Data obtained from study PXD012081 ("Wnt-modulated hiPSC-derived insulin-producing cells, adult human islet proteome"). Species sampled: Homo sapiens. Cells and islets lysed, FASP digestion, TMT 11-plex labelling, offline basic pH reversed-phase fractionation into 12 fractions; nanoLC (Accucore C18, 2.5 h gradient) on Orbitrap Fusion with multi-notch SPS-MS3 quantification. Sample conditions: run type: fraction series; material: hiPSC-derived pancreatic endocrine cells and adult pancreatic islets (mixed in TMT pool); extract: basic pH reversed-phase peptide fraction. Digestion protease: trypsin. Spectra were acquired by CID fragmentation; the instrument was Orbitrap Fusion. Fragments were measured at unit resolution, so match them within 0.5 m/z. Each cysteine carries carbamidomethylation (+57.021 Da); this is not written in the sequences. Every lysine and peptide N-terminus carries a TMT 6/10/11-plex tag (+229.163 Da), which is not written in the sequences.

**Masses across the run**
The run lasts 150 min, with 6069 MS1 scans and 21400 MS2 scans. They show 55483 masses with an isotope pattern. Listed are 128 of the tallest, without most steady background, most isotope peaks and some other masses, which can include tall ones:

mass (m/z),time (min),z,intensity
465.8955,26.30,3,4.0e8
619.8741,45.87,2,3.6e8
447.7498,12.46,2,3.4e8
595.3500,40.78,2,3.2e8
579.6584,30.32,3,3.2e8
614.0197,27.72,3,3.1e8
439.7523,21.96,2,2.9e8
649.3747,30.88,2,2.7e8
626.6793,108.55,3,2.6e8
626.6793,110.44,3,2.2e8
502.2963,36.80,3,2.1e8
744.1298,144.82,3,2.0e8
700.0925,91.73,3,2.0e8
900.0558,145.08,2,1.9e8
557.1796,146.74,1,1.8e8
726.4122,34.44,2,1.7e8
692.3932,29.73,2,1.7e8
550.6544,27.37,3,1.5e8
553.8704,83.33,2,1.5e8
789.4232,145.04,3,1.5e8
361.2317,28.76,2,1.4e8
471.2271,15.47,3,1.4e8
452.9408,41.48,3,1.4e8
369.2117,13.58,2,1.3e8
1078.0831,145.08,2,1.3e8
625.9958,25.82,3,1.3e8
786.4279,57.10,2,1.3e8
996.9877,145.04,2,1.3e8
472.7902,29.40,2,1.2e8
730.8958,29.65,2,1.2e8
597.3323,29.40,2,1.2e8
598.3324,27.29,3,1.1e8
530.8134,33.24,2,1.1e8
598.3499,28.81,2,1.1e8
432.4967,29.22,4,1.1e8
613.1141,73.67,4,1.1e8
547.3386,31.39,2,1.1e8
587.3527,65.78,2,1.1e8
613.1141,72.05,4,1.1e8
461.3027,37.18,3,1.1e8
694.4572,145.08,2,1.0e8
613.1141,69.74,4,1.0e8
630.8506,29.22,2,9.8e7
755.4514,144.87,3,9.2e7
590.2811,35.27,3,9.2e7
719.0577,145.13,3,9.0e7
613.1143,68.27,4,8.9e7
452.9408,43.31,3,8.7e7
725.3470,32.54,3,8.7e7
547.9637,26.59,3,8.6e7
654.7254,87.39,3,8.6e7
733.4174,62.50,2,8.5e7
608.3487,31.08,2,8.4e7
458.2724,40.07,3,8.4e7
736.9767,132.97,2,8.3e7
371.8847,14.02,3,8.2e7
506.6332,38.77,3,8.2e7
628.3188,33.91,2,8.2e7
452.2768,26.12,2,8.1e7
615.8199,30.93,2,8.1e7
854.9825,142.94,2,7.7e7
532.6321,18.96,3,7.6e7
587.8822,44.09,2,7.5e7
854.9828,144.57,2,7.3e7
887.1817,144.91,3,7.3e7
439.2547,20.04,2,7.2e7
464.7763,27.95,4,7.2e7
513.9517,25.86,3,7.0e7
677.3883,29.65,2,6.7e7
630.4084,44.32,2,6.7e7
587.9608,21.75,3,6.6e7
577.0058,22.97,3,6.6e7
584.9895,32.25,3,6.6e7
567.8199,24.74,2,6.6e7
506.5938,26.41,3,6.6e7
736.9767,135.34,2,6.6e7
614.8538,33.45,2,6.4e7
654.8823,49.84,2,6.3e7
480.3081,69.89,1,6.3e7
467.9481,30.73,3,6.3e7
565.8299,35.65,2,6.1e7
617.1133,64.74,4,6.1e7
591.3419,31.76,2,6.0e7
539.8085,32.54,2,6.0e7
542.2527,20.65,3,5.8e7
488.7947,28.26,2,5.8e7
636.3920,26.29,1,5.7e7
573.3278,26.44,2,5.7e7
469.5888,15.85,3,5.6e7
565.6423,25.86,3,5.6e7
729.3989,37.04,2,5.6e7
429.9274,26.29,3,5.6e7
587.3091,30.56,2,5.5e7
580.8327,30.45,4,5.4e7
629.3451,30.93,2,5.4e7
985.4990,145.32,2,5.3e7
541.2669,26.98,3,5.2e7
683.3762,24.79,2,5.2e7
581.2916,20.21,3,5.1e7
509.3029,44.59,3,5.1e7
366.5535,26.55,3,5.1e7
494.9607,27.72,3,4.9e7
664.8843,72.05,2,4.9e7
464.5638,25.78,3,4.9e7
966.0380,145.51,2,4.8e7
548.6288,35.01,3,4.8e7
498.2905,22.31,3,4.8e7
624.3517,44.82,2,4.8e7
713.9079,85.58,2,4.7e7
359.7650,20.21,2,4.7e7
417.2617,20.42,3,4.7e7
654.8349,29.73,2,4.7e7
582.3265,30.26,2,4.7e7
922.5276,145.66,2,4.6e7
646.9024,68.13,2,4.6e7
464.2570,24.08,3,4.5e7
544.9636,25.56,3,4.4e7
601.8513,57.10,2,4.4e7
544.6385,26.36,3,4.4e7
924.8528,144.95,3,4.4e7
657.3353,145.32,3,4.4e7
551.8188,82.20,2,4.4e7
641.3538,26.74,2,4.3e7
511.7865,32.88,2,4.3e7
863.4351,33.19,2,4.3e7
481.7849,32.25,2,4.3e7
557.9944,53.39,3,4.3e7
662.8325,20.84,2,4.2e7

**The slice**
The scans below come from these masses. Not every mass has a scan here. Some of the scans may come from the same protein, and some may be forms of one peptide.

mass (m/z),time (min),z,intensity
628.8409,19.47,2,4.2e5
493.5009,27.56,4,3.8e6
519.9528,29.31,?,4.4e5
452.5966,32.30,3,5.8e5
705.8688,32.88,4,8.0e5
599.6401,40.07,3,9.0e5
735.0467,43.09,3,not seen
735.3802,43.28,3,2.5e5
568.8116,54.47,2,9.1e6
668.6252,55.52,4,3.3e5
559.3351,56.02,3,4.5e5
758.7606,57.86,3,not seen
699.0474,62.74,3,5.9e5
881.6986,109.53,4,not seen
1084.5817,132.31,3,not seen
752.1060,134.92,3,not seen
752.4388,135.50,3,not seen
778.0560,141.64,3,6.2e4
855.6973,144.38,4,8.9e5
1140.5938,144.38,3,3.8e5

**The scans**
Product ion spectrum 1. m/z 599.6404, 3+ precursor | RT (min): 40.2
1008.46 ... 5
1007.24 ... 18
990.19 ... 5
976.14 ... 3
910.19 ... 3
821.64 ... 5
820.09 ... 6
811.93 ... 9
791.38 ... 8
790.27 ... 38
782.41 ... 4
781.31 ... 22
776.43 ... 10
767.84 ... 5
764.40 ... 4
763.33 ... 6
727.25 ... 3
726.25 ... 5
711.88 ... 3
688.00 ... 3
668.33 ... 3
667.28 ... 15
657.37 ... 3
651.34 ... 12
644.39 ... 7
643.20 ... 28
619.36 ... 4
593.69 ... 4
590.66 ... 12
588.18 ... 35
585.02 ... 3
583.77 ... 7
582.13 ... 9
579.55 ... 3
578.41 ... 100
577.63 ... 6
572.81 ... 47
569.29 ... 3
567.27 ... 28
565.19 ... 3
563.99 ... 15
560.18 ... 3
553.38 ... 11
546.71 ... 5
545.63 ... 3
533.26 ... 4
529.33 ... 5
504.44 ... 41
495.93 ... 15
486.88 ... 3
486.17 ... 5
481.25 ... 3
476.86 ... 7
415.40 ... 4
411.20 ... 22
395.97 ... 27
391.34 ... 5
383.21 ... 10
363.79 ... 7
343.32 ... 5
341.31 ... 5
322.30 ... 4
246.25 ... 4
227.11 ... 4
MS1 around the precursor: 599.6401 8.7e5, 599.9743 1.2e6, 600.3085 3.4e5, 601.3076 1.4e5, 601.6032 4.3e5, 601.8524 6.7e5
Explained peaks: y3 at 383.21, y5 at 553.38, y6 at 667.28, y7 at 781.31, y7++ at 391.34, y9 at 1007.24, y9++ at 504.44, y10++ at 577.63, b1 at 343.32, b2 at 529.33, b3 at 643.20, b4 at 790.27, b9++ at 651.34, b11++ at 776.43, b12++ at 811.93, b3 isotope at 644.39, y6 isotope at 668.33, y7 isotope at 782.41, b4 isotope at 791.38
First choice: LWNM(ox)PENNGLHAR (0.99)
Protein: Lariat debranching enzyme (DBR1, Q9UK59)

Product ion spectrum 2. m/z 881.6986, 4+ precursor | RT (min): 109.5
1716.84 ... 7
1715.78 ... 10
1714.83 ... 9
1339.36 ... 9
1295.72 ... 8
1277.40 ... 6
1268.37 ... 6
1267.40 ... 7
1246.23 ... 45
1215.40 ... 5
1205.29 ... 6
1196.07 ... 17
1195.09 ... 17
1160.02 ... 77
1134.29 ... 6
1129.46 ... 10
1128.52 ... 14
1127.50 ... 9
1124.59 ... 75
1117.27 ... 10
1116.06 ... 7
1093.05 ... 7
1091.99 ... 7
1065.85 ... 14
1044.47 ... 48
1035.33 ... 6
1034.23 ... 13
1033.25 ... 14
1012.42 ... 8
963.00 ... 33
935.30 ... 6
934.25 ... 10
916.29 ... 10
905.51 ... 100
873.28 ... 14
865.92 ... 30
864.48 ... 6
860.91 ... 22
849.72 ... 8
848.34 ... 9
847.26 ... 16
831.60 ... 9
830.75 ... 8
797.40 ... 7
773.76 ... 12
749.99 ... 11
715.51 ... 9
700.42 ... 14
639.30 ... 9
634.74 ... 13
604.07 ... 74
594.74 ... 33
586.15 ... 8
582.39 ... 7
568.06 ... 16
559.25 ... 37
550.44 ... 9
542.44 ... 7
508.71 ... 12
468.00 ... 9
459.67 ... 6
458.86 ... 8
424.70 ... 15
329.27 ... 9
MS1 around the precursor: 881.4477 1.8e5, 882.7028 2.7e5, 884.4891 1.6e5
Explained peaks: y10++ at 634.74, y13++ at 905.51, y13+++ at 604.07, y14++ at 963.00, y15++ at 1044.47, y16++ at 1124.59, y16+++ at 749.99, y17++ at 1160.02, y17+++ at 773.76, y18++ at 1196.07, y19++ at 1246.23, y20++ at 1295.72, y21++ at 1339.36, y25+++ at 1065.85, b1 at 329.27, b3 at 586.15, b4 at 700.42, b5 at 847.26, b6 at 934.25, b7 at 1033.25, b8 at 1134.29, b9 at 1205.29, b13 at 1714.83, b16++ at 1128.52, b6-H2O at 916.29, b3-H2O or b8++ at 568.06, b25+++ or b8-NH3 at 1117.27, b5 isotope at 848.34, b6 isotope at 935.30, b13 isotope at 1715.78
First choice: VPCNFSVTAACYDPSKPQTQM(ox)Q(deam)LIHR (0.45); or VPCNFSVTAACYDPSKPQTQ(deam)M(ox)QLIHR (0.25); or VPCNFSVTAACYDPSKPQ(deam)TQM(ox)QLIHR (0.20)
Protein: Lariat debranching enzyme (DBR1, Q9UK59)

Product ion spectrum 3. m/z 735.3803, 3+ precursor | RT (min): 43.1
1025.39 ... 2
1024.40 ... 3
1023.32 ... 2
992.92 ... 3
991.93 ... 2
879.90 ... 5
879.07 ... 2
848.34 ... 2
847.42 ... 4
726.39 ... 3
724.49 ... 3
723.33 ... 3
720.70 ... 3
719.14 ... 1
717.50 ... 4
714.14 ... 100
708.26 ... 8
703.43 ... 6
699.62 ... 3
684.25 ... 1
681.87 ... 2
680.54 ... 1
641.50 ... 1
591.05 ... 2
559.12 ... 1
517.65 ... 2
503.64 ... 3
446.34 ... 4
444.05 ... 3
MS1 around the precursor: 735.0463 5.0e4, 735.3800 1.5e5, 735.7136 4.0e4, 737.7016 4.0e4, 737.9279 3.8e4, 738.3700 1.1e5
Explained peaks: y4 at 446.34, y9 at 1023.32
First choice: IKGEFM(ox)TCSNDATVR via the M+1 peak (0.60)
Protein: WD repeat-containing protein 70 (WDR70, Q9NW82), if the peptide is right

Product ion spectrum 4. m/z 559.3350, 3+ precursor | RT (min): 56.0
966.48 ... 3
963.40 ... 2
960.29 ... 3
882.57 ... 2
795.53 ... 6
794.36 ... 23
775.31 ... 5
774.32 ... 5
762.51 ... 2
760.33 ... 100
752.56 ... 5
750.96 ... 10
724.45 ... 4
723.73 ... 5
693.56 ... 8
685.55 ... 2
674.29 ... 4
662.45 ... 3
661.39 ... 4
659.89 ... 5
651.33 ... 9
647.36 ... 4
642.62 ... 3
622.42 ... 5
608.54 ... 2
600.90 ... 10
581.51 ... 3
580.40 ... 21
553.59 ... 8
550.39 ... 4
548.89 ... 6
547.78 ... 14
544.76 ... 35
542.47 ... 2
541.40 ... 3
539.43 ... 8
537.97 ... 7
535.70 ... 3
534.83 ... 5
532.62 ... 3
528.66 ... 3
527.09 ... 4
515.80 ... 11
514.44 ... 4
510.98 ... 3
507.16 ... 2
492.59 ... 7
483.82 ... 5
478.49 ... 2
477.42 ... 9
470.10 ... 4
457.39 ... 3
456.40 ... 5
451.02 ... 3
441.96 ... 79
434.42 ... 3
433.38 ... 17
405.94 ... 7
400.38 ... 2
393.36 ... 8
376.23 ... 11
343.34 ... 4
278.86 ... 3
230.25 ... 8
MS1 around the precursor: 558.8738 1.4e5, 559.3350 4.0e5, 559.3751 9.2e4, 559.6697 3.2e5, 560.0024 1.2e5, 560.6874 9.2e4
Explained peaks: y1 at 376.23, y2 at 433.38, y3 at 580.40, y5 at 794.36, b2 at 400.38, b7 at 882.57, b7++ at 441.96, b11++ at 651.33, y2 isotope at 434.42, y3 isotope at 581.51, y5 isotope at 795.53
First choice: VARPGGDTIFGK (0.99)
Protein: Adenosine 5'-monophosphoramidase HINT1 (HINT1, P49773)

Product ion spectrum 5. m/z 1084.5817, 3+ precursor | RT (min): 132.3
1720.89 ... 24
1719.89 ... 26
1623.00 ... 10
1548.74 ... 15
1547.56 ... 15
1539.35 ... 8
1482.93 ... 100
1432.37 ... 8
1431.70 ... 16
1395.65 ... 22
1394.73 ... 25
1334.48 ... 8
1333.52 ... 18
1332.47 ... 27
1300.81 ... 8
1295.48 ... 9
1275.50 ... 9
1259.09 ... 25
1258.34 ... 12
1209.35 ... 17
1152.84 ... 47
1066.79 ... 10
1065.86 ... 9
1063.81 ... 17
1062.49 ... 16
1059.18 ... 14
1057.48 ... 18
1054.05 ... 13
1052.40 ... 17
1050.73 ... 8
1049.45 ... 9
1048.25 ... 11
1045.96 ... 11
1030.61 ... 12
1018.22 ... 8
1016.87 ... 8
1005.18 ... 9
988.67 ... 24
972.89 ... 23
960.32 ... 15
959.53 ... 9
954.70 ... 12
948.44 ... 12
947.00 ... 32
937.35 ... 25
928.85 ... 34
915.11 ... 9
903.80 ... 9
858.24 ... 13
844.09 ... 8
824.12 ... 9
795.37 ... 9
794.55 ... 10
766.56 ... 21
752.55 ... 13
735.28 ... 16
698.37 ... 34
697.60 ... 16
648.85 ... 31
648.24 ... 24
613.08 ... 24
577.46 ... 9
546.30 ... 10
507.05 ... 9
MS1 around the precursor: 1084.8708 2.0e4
Explained peaks: y6 at 735.28, y9 at 1062.49, y12 at 1275.50, y13 at 1332.47, y17 at 1719.89, y18++ at 928.85, y26++ at 1431.70, y26+++ at 954.70, b6++ at 577.46, b7++ at 613.08, b8++ at 648.85, b9 at 1394.73, b9++ at 698.37, b10++ at 766.56, b13++ at 903.80, b14++ at 960.32, b16++ at 1016.87, b17++ at 1045.96, b19++ at 1152.84, b20++ at 1209.35, b21++ at 1259.09, b15++ or b25+++ at 988.67, y13 isotope at 1333.52, b9 isotope at 1395.65, y17 isotope at 1720.89
First choice: CPKPVIAAVHGGCIGGGVDLVTACDIR via the M+1 peak (0.99)
Protein: Delta(3,5)-Delta(2,4)-dienoyl-CoA isomerase, mitochondrial (ECH1, Q13011)

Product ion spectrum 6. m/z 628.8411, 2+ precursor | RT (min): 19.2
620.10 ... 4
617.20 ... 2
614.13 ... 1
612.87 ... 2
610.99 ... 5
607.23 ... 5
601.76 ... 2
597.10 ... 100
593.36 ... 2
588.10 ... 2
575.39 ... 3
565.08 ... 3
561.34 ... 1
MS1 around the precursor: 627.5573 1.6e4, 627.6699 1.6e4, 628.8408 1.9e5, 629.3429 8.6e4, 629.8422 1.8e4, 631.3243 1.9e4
Explained peaks: none made
First choice: M(ox)SMTGAGK (0.35); or MSM(ox)TGAGK (0.25)
Protein: Histone-lysine N-methyltransferase EHMT2 (EHMT2, Q96KQ7), if the peptide is right

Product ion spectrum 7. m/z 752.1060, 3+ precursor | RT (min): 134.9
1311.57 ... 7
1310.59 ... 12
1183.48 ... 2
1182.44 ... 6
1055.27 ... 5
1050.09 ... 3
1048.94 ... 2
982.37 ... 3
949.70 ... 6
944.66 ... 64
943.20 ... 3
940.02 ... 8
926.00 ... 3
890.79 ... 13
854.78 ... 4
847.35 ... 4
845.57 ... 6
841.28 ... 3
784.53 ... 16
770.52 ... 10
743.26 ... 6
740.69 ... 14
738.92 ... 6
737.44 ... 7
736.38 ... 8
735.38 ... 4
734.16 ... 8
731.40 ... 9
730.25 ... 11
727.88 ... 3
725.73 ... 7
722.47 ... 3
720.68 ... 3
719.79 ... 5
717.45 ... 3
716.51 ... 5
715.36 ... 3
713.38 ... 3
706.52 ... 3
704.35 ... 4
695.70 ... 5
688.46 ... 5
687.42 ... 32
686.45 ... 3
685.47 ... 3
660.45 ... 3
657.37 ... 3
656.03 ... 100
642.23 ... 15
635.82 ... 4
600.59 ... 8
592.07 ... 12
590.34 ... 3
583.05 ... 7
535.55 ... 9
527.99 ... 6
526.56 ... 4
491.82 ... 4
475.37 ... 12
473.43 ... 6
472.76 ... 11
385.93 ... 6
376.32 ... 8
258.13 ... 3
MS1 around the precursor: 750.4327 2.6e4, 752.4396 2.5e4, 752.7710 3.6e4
Explained peaks: y1 at 376.32, y2 at 475.37, y3 at 590.34, y4 at 687.42, y6 at 944.66, y6++ at 472.76, b5 at 770.52, b7++ at 491.82, b8++ at 535.55, b9++ at 592.07, b10++ at 656.03, b12++ at 784.53, b14++ at 890.79, b15++ at 940.02, y4 isotope at 688.46
First choice: VRLGDVISIQPCPDVK (0.99)
Protein: Transitional endoplasmic reticulum ATPase (VCP, P55072)

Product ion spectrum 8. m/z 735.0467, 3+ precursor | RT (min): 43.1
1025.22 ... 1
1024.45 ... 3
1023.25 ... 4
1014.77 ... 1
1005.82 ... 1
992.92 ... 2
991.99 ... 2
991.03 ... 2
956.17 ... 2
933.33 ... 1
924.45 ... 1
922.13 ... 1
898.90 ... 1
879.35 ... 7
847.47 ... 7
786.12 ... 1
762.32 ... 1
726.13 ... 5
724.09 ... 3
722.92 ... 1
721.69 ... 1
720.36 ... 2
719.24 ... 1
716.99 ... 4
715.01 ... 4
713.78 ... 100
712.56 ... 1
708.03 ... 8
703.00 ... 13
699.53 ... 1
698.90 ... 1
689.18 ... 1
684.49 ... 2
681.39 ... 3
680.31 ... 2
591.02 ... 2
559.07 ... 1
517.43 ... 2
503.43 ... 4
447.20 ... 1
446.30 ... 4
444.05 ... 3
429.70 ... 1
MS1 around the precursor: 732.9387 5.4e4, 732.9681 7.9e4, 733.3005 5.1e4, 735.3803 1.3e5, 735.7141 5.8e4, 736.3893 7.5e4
Explained peaks: y4 at 446.30, y12++ at 724.09, b4++ at 444.05, b11++ at 879.35, y4 isotope at 447.20
First choice: IKGEFM(ox)TCSNDATVR (0.99)
Protein: WD repeat-containing protein 70 (WDR70, Q9NW82)

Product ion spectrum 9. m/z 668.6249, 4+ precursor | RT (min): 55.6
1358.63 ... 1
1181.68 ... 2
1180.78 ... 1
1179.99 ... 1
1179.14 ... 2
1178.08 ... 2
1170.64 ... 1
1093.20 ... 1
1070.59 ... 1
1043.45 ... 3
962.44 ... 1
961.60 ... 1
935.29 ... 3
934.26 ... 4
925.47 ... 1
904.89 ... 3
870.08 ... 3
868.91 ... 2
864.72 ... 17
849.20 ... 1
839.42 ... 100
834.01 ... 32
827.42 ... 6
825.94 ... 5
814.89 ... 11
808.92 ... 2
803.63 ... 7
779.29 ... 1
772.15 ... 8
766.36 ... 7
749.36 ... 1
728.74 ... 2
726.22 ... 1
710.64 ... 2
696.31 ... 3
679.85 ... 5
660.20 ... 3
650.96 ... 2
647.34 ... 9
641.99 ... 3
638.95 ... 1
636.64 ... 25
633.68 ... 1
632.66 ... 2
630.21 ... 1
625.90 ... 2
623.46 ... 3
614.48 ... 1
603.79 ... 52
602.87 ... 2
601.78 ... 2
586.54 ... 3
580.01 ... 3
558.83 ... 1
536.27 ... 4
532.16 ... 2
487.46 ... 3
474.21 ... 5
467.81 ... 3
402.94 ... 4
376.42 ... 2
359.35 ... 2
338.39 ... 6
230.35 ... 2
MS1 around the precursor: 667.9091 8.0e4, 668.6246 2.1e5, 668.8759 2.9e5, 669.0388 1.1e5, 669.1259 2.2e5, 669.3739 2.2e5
Explained peaks: y1 at 376.42, y3++ at 402.94, y6++ at 710.64, y8++ at 803.63, y8+++ at 536.27, y9++ at 868.91, y10+++ at 603.79, y11+++ at 641.99, y12++ at 1043.45, y12+++ at 696.31, b2 at 487.46, b3 at 586.54, b5 at 864.72, b11++ at 870.08
First choice: EQVYDAMGEKEEAKK (0.99)
Protein: Nuclear autoantigenic sperm protein (NASP, P49321)

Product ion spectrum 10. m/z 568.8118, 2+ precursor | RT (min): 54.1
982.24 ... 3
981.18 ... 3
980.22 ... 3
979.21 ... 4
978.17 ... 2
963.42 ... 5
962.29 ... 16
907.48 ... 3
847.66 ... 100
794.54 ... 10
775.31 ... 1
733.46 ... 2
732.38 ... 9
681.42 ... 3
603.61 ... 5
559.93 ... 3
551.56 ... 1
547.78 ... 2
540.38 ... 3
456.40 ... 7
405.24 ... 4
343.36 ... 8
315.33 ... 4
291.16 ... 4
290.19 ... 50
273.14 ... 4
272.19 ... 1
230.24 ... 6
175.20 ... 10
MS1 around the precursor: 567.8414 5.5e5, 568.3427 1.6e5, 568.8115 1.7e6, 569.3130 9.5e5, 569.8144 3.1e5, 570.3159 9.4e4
Explained peaks: y1 at 175.20, y2 at 290.19, y3 at 405.24, y5 at 681.42, y6 at 794.54, b1 at 343.36, b2 at 456.40, b3 at 603.61, b4 at 732.38, b5 at 847.66, b6 at 962.29, y2-H2O at 272.19, y2-NH3 at 273.14, a1 at 315.33, precursor-H2O++ at 559.93, b4 isotope at 733.46, b6 isotope at 963.42
First choice: IIFEDDR (0.99)
Protein: Adenosine 5'-monophosphoramidase HINT1 (HINT1, P49773)

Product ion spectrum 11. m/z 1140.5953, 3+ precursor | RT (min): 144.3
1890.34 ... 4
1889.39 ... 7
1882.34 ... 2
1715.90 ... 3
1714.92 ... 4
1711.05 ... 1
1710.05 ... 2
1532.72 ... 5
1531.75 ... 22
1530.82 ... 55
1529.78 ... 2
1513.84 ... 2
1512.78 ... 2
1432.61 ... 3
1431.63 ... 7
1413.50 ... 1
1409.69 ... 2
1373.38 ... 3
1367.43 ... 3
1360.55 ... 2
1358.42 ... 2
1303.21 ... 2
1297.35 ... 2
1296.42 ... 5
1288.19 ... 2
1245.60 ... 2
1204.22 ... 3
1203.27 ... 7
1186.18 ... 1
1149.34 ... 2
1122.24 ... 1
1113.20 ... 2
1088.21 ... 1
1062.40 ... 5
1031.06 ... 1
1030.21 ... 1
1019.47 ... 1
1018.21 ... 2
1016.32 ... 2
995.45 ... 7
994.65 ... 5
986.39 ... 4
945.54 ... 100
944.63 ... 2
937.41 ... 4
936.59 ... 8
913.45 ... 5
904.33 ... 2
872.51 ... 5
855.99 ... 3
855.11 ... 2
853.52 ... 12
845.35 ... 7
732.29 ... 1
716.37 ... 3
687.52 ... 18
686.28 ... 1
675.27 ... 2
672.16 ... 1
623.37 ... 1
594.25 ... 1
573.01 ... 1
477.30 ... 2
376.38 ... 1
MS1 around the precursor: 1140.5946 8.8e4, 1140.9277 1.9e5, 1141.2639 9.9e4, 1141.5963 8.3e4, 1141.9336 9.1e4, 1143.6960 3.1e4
Explained peaks: y2 at 477.30, y4 at 687.52, y6 at 872.51, y10 at 1409.69, y13++ at 853.52, y15++ at 945.54, y22++ at 1288.19, y24++ at 1373.38, b4 at 675.27, b6 at 845.35, b10 at 1245.60, b12 at 1431.63, b13 at 1530.82, b15 at 1714.92, b19++ at 1062.40, b24++ at 1367.43, y15-H2O++ at 936.59, b12 isotope at 1432.61, b13 isotope at 1531.75, b15 isotope at 1715.90
First choice: M(ox)GQLGLGNQTDAVPSPAQIM(ox)YNGQPITK (0.99)
Protein: Protein RCC2 (RCC2, Q9P258)

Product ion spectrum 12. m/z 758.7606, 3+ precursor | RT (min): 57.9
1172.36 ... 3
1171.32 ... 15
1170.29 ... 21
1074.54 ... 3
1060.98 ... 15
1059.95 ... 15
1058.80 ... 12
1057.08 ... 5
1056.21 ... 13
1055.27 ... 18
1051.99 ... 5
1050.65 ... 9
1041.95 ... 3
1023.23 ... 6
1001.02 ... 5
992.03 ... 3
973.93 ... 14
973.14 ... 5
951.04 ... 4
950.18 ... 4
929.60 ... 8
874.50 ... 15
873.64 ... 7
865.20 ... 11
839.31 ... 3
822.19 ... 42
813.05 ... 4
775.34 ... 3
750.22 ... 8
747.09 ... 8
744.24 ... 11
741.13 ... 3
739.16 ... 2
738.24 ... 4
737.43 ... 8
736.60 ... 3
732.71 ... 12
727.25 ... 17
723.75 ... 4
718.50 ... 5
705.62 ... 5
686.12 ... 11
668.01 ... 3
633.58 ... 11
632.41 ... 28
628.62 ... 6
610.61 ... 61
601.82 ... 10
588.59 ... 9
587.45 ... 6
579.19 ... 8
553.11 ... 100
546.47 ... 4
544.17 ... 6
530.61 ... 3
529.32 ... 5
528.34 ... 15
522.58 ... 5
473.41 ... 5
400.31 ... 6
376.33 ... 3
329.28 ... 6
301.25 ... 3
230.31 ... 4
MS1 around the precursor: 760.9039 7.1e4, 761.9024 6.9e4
Explained peaks: y7 at 747.09, y8++ at 553.11, y9++ at 610.61, y14++ at 873.64, y16++ at 973.93, b6 at 839.31, b8 at 1055.27, b8++ at 528.34, b9 at 1170.29, b14++ at 950.18, b15++ at 1001.02, b16++ at 1050.65, b11++ or b6-NH3 at 822.19, y14-NH3++ or y14-H2O++ at 865.20, b8 isotope at 1056.21, b9 isotope at 1171.32
First choice: VAQPTITDN(deam)KDGTVTVR (0.98)
Protein: Filamin-A (FLNA, P21333)

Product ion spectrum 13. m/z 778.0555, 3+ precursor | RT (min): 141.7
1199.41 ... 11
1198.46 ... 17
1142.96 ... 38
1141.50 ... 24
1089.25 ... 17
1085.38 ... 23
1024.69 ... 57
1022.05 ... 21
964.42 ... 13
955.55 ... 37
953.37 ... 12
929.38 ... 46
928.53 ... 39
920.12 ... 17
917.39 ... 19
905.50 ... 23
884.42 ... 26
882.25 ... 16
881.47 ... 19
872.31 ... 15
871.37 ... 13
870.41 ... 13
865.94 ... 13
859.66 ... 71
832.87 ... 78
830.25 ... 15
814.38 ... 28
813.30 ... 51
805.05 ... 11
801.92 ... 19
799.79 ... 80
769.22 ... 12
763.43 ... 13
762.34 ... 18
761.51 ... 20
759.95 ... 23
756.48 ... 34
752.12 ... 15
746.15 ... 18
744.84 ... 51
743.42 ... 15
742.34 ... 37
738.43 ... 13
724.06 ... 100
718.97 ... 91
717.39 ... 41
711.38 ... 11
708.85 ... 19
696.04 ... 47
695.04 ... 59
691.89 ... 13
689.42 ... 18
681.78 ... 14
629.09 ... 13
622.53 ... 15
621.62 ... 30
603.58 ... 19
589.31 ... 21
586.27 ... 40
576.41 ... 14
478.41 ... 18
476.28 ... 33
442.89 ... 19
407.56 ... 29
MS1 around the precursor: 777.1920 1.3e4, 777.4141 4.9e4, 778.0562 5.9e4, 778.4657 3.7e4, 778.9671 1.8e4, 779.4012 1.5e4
Explained peaks: y3 at 476.28, y4 at 589.31, y5 at 717.39, y6 at 830.25, y7 at 917.39, y11++ at 689.42, b5 at 742.34, b6 at 813.30, b7 at 884.42, b8 at 955.55, b13++ at 752.12, b15++ at 872.31, b16++ at 929.38, b17++ at 1022.05, b16-H2O++ at 920.12, b5 isotope at 743.42, b6 isotope at 814.38
First choice: DGNLIAAACQN(deam)GSIQIWDR (0.40)
Protein: WD repeat-containing protein 70 (WDR70, Q9NW82), if the peptide is right

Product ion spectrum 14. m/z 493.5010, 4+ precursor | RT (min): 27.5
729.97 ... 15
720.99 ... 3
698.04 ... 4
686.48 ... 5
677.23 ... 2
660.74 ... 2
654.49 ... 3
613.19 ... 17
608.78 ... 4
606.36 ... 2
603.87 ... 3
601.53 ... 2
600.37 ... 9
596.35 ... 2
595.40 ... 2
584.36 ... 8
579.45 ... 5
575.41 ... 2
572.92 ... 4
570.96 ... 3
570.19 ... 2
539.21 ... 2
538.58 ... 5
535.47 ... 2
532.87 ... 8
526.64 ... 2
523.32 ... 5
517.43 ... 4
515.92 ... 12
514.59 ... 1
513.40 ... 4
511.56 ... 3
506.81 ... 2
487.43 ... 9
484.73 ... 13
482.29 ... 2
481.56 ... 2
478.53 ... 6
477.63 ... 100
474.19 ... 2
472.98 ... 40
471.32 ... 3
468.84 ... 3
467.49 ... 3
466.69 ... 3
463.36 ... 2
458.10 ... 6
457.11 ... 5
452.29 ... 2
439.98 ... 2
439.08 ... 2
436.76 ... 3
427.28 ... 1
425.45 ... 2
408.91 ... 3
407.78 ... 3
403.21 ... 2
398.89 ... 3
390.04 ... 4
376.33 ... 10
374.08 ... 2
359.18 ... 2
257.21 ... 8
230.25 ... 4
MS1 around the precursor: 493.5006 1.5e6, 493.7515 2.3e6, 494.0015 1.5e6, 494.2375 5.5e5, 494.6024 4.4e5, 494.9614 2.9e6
Explained peaks: y1 at 376.33, y2 at 513.40, y2++ at 257.21, y6++ at 515.92, y7++ at 584.36, y8++ at 613.19, b2 at 487.43, b3 at 600.37, b10++ at 729.97, y2 isotope at 514.59, b3 isotope at 601.53
First choice: EQLM(ox)GHSEWDHK (0.99)
Protein: cGMP-inhibited 3',5'-cyclic phosphodiesterase 3A (PDE3A, Q14432)

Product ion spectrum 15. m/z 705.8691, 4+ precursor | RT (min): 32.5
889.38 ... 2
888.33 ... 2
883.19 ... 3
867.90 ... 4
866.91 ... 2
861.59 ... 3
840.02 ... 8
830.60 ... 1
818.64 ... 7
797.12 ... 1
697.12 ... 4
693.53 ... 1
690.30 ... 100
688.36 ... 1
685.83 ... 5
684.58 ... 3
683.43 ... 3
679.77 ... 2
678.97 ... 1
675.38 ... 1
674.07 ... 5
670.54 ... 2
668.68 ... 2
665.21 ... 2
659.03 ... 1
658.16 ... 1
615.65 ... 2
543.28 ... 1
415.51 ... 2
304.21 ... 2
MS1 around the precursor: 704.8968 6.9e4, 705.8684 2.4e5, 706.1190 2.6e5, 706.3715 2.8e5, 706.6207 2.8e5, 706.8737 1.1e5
Explained peaks: b2-NH3 at 683.43
First choice: LKEQQTEM(ox)EAIQAQREEER (0.80)
Protein: Centrosome-associated protein CEP250 (CEP250, Q9BV73), if the peptide is right

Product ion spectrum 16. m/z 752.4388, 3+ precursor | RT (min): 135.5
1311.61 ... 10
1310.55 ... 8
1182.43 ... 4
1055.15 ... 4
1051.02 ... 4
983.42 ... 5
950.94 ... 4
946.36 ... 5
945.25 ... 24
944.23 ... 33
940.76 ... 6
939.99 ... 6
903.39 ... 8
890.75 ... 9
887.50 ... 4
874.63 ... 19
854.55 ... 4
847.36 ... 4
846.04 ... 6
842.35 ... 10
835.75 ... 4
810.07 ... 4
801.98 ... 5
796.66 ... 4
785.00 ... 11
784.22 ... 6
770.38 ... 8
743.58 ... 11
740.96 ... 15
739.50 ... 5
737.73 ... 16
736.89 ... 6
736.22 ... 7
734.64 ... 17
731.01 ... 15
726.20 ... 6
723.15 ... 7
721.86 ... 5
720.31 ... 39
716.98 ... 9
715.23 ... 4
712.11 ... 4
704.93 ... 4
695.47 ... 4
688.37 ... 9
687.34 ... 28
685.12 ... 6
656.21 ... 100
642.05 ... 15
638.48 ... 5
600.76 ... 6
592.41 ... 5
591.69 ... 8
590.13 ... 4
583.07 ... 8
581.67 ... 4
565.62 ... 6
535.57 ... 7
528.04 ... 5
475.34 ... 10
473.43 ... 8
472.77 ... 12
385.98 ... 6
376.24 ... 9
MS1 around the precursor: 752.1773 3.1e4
Explained peaks: y1 at 376.24, y2 at 475.34, y4 at 687.34, y5 at 847.36, y6 at 944.23, y6++ at 472.77, b5 at 770.38, b10 at 1310.55, b10++ at 656.21, b14++ at 890.75, b15++ at 939.99, y4 isotope at 688.37, y6 isotope at 945.25
First choice: VRLGDVISIQPCPDVK via the M+1 peak (0.98)
Protein: Transitional endoplasmic reticulum ATPase (VCP, P55072)

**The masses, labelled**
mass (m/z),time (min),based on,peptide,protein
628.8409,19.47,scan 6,M(ox)SMTGAGK (only a guess),"EHMT2, if the peptide is right"
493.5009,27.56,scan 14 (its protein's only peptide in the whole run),EQLM(ox)GHSEWDHK,PDE3A (rests on one peptide)
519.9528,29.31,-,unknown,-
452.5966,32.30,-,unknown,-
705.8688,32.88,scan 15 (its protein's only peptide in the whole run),LKEQQTEM(ox)EAIQAQREEER (uncertain),"CEP250, if the peptide is right (rests on one peptide)"
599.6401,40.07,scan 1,LWNM(ox)PENNGLHAR,DBR1
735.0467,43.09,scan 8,IKGEFM(ox)TCSNDATVR,WDR70
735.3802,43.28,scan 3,IKGEFM(ox)TCSNDATVR via the M+1 peak (uncertain),"WDR70, if the peptide is right"
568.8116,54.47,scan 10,IIFEDDR,HINT1
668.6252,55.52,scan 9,EQVYDAMGEKEEAKK,NASP
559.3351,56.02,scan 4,VARPGGDTIFGK,HINT1
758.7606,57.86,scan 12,VAQPTITDN(deam)KDGTVTVR,FLNA
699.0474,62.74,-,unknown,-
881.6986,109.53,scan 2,VPCNFSVTAACYDPSKPQTQM(ox)Q(deam)LIHR (site uncertain),DBR1
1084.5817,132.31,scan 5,CPKPVIAAVHGGCIGGGVDLVTACDIR via the M+1 peak,ECH1
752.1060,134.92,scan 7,VRLGDVISIQPCPDVK,VCP
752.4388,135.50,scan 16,VRLGDVISIQPCPDVK via the M+1 peak,VCP
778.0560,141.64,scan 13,DGNLIAAACQN(deam)GSIQIWDR (only a guess),"WDR70, if the peptide is right"
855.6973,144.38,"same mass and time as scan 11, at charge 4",M(ox)GQLGLGNQTDAVPSPAQIM(ox)YNGQPITK,RCC2
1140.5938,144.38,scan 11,M(ox)GQLGLGNQTDAVPSPAQIM(ox)YNGQPITK,RCC2

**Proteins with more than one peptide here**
- Scans 1 and 2: 2 peptides of Lariat debranching enzyme (DBR1, Q9UK59). These scans cover residues 302-314 and 337-362 of its 544 residues.
- Scans 4 and 10: 2 peptides of Adenosine 5'-monophosphoramidase HINT1 (HINT1, P49773). These scans cover residues 10-21 and 31-37 of its 126 residues.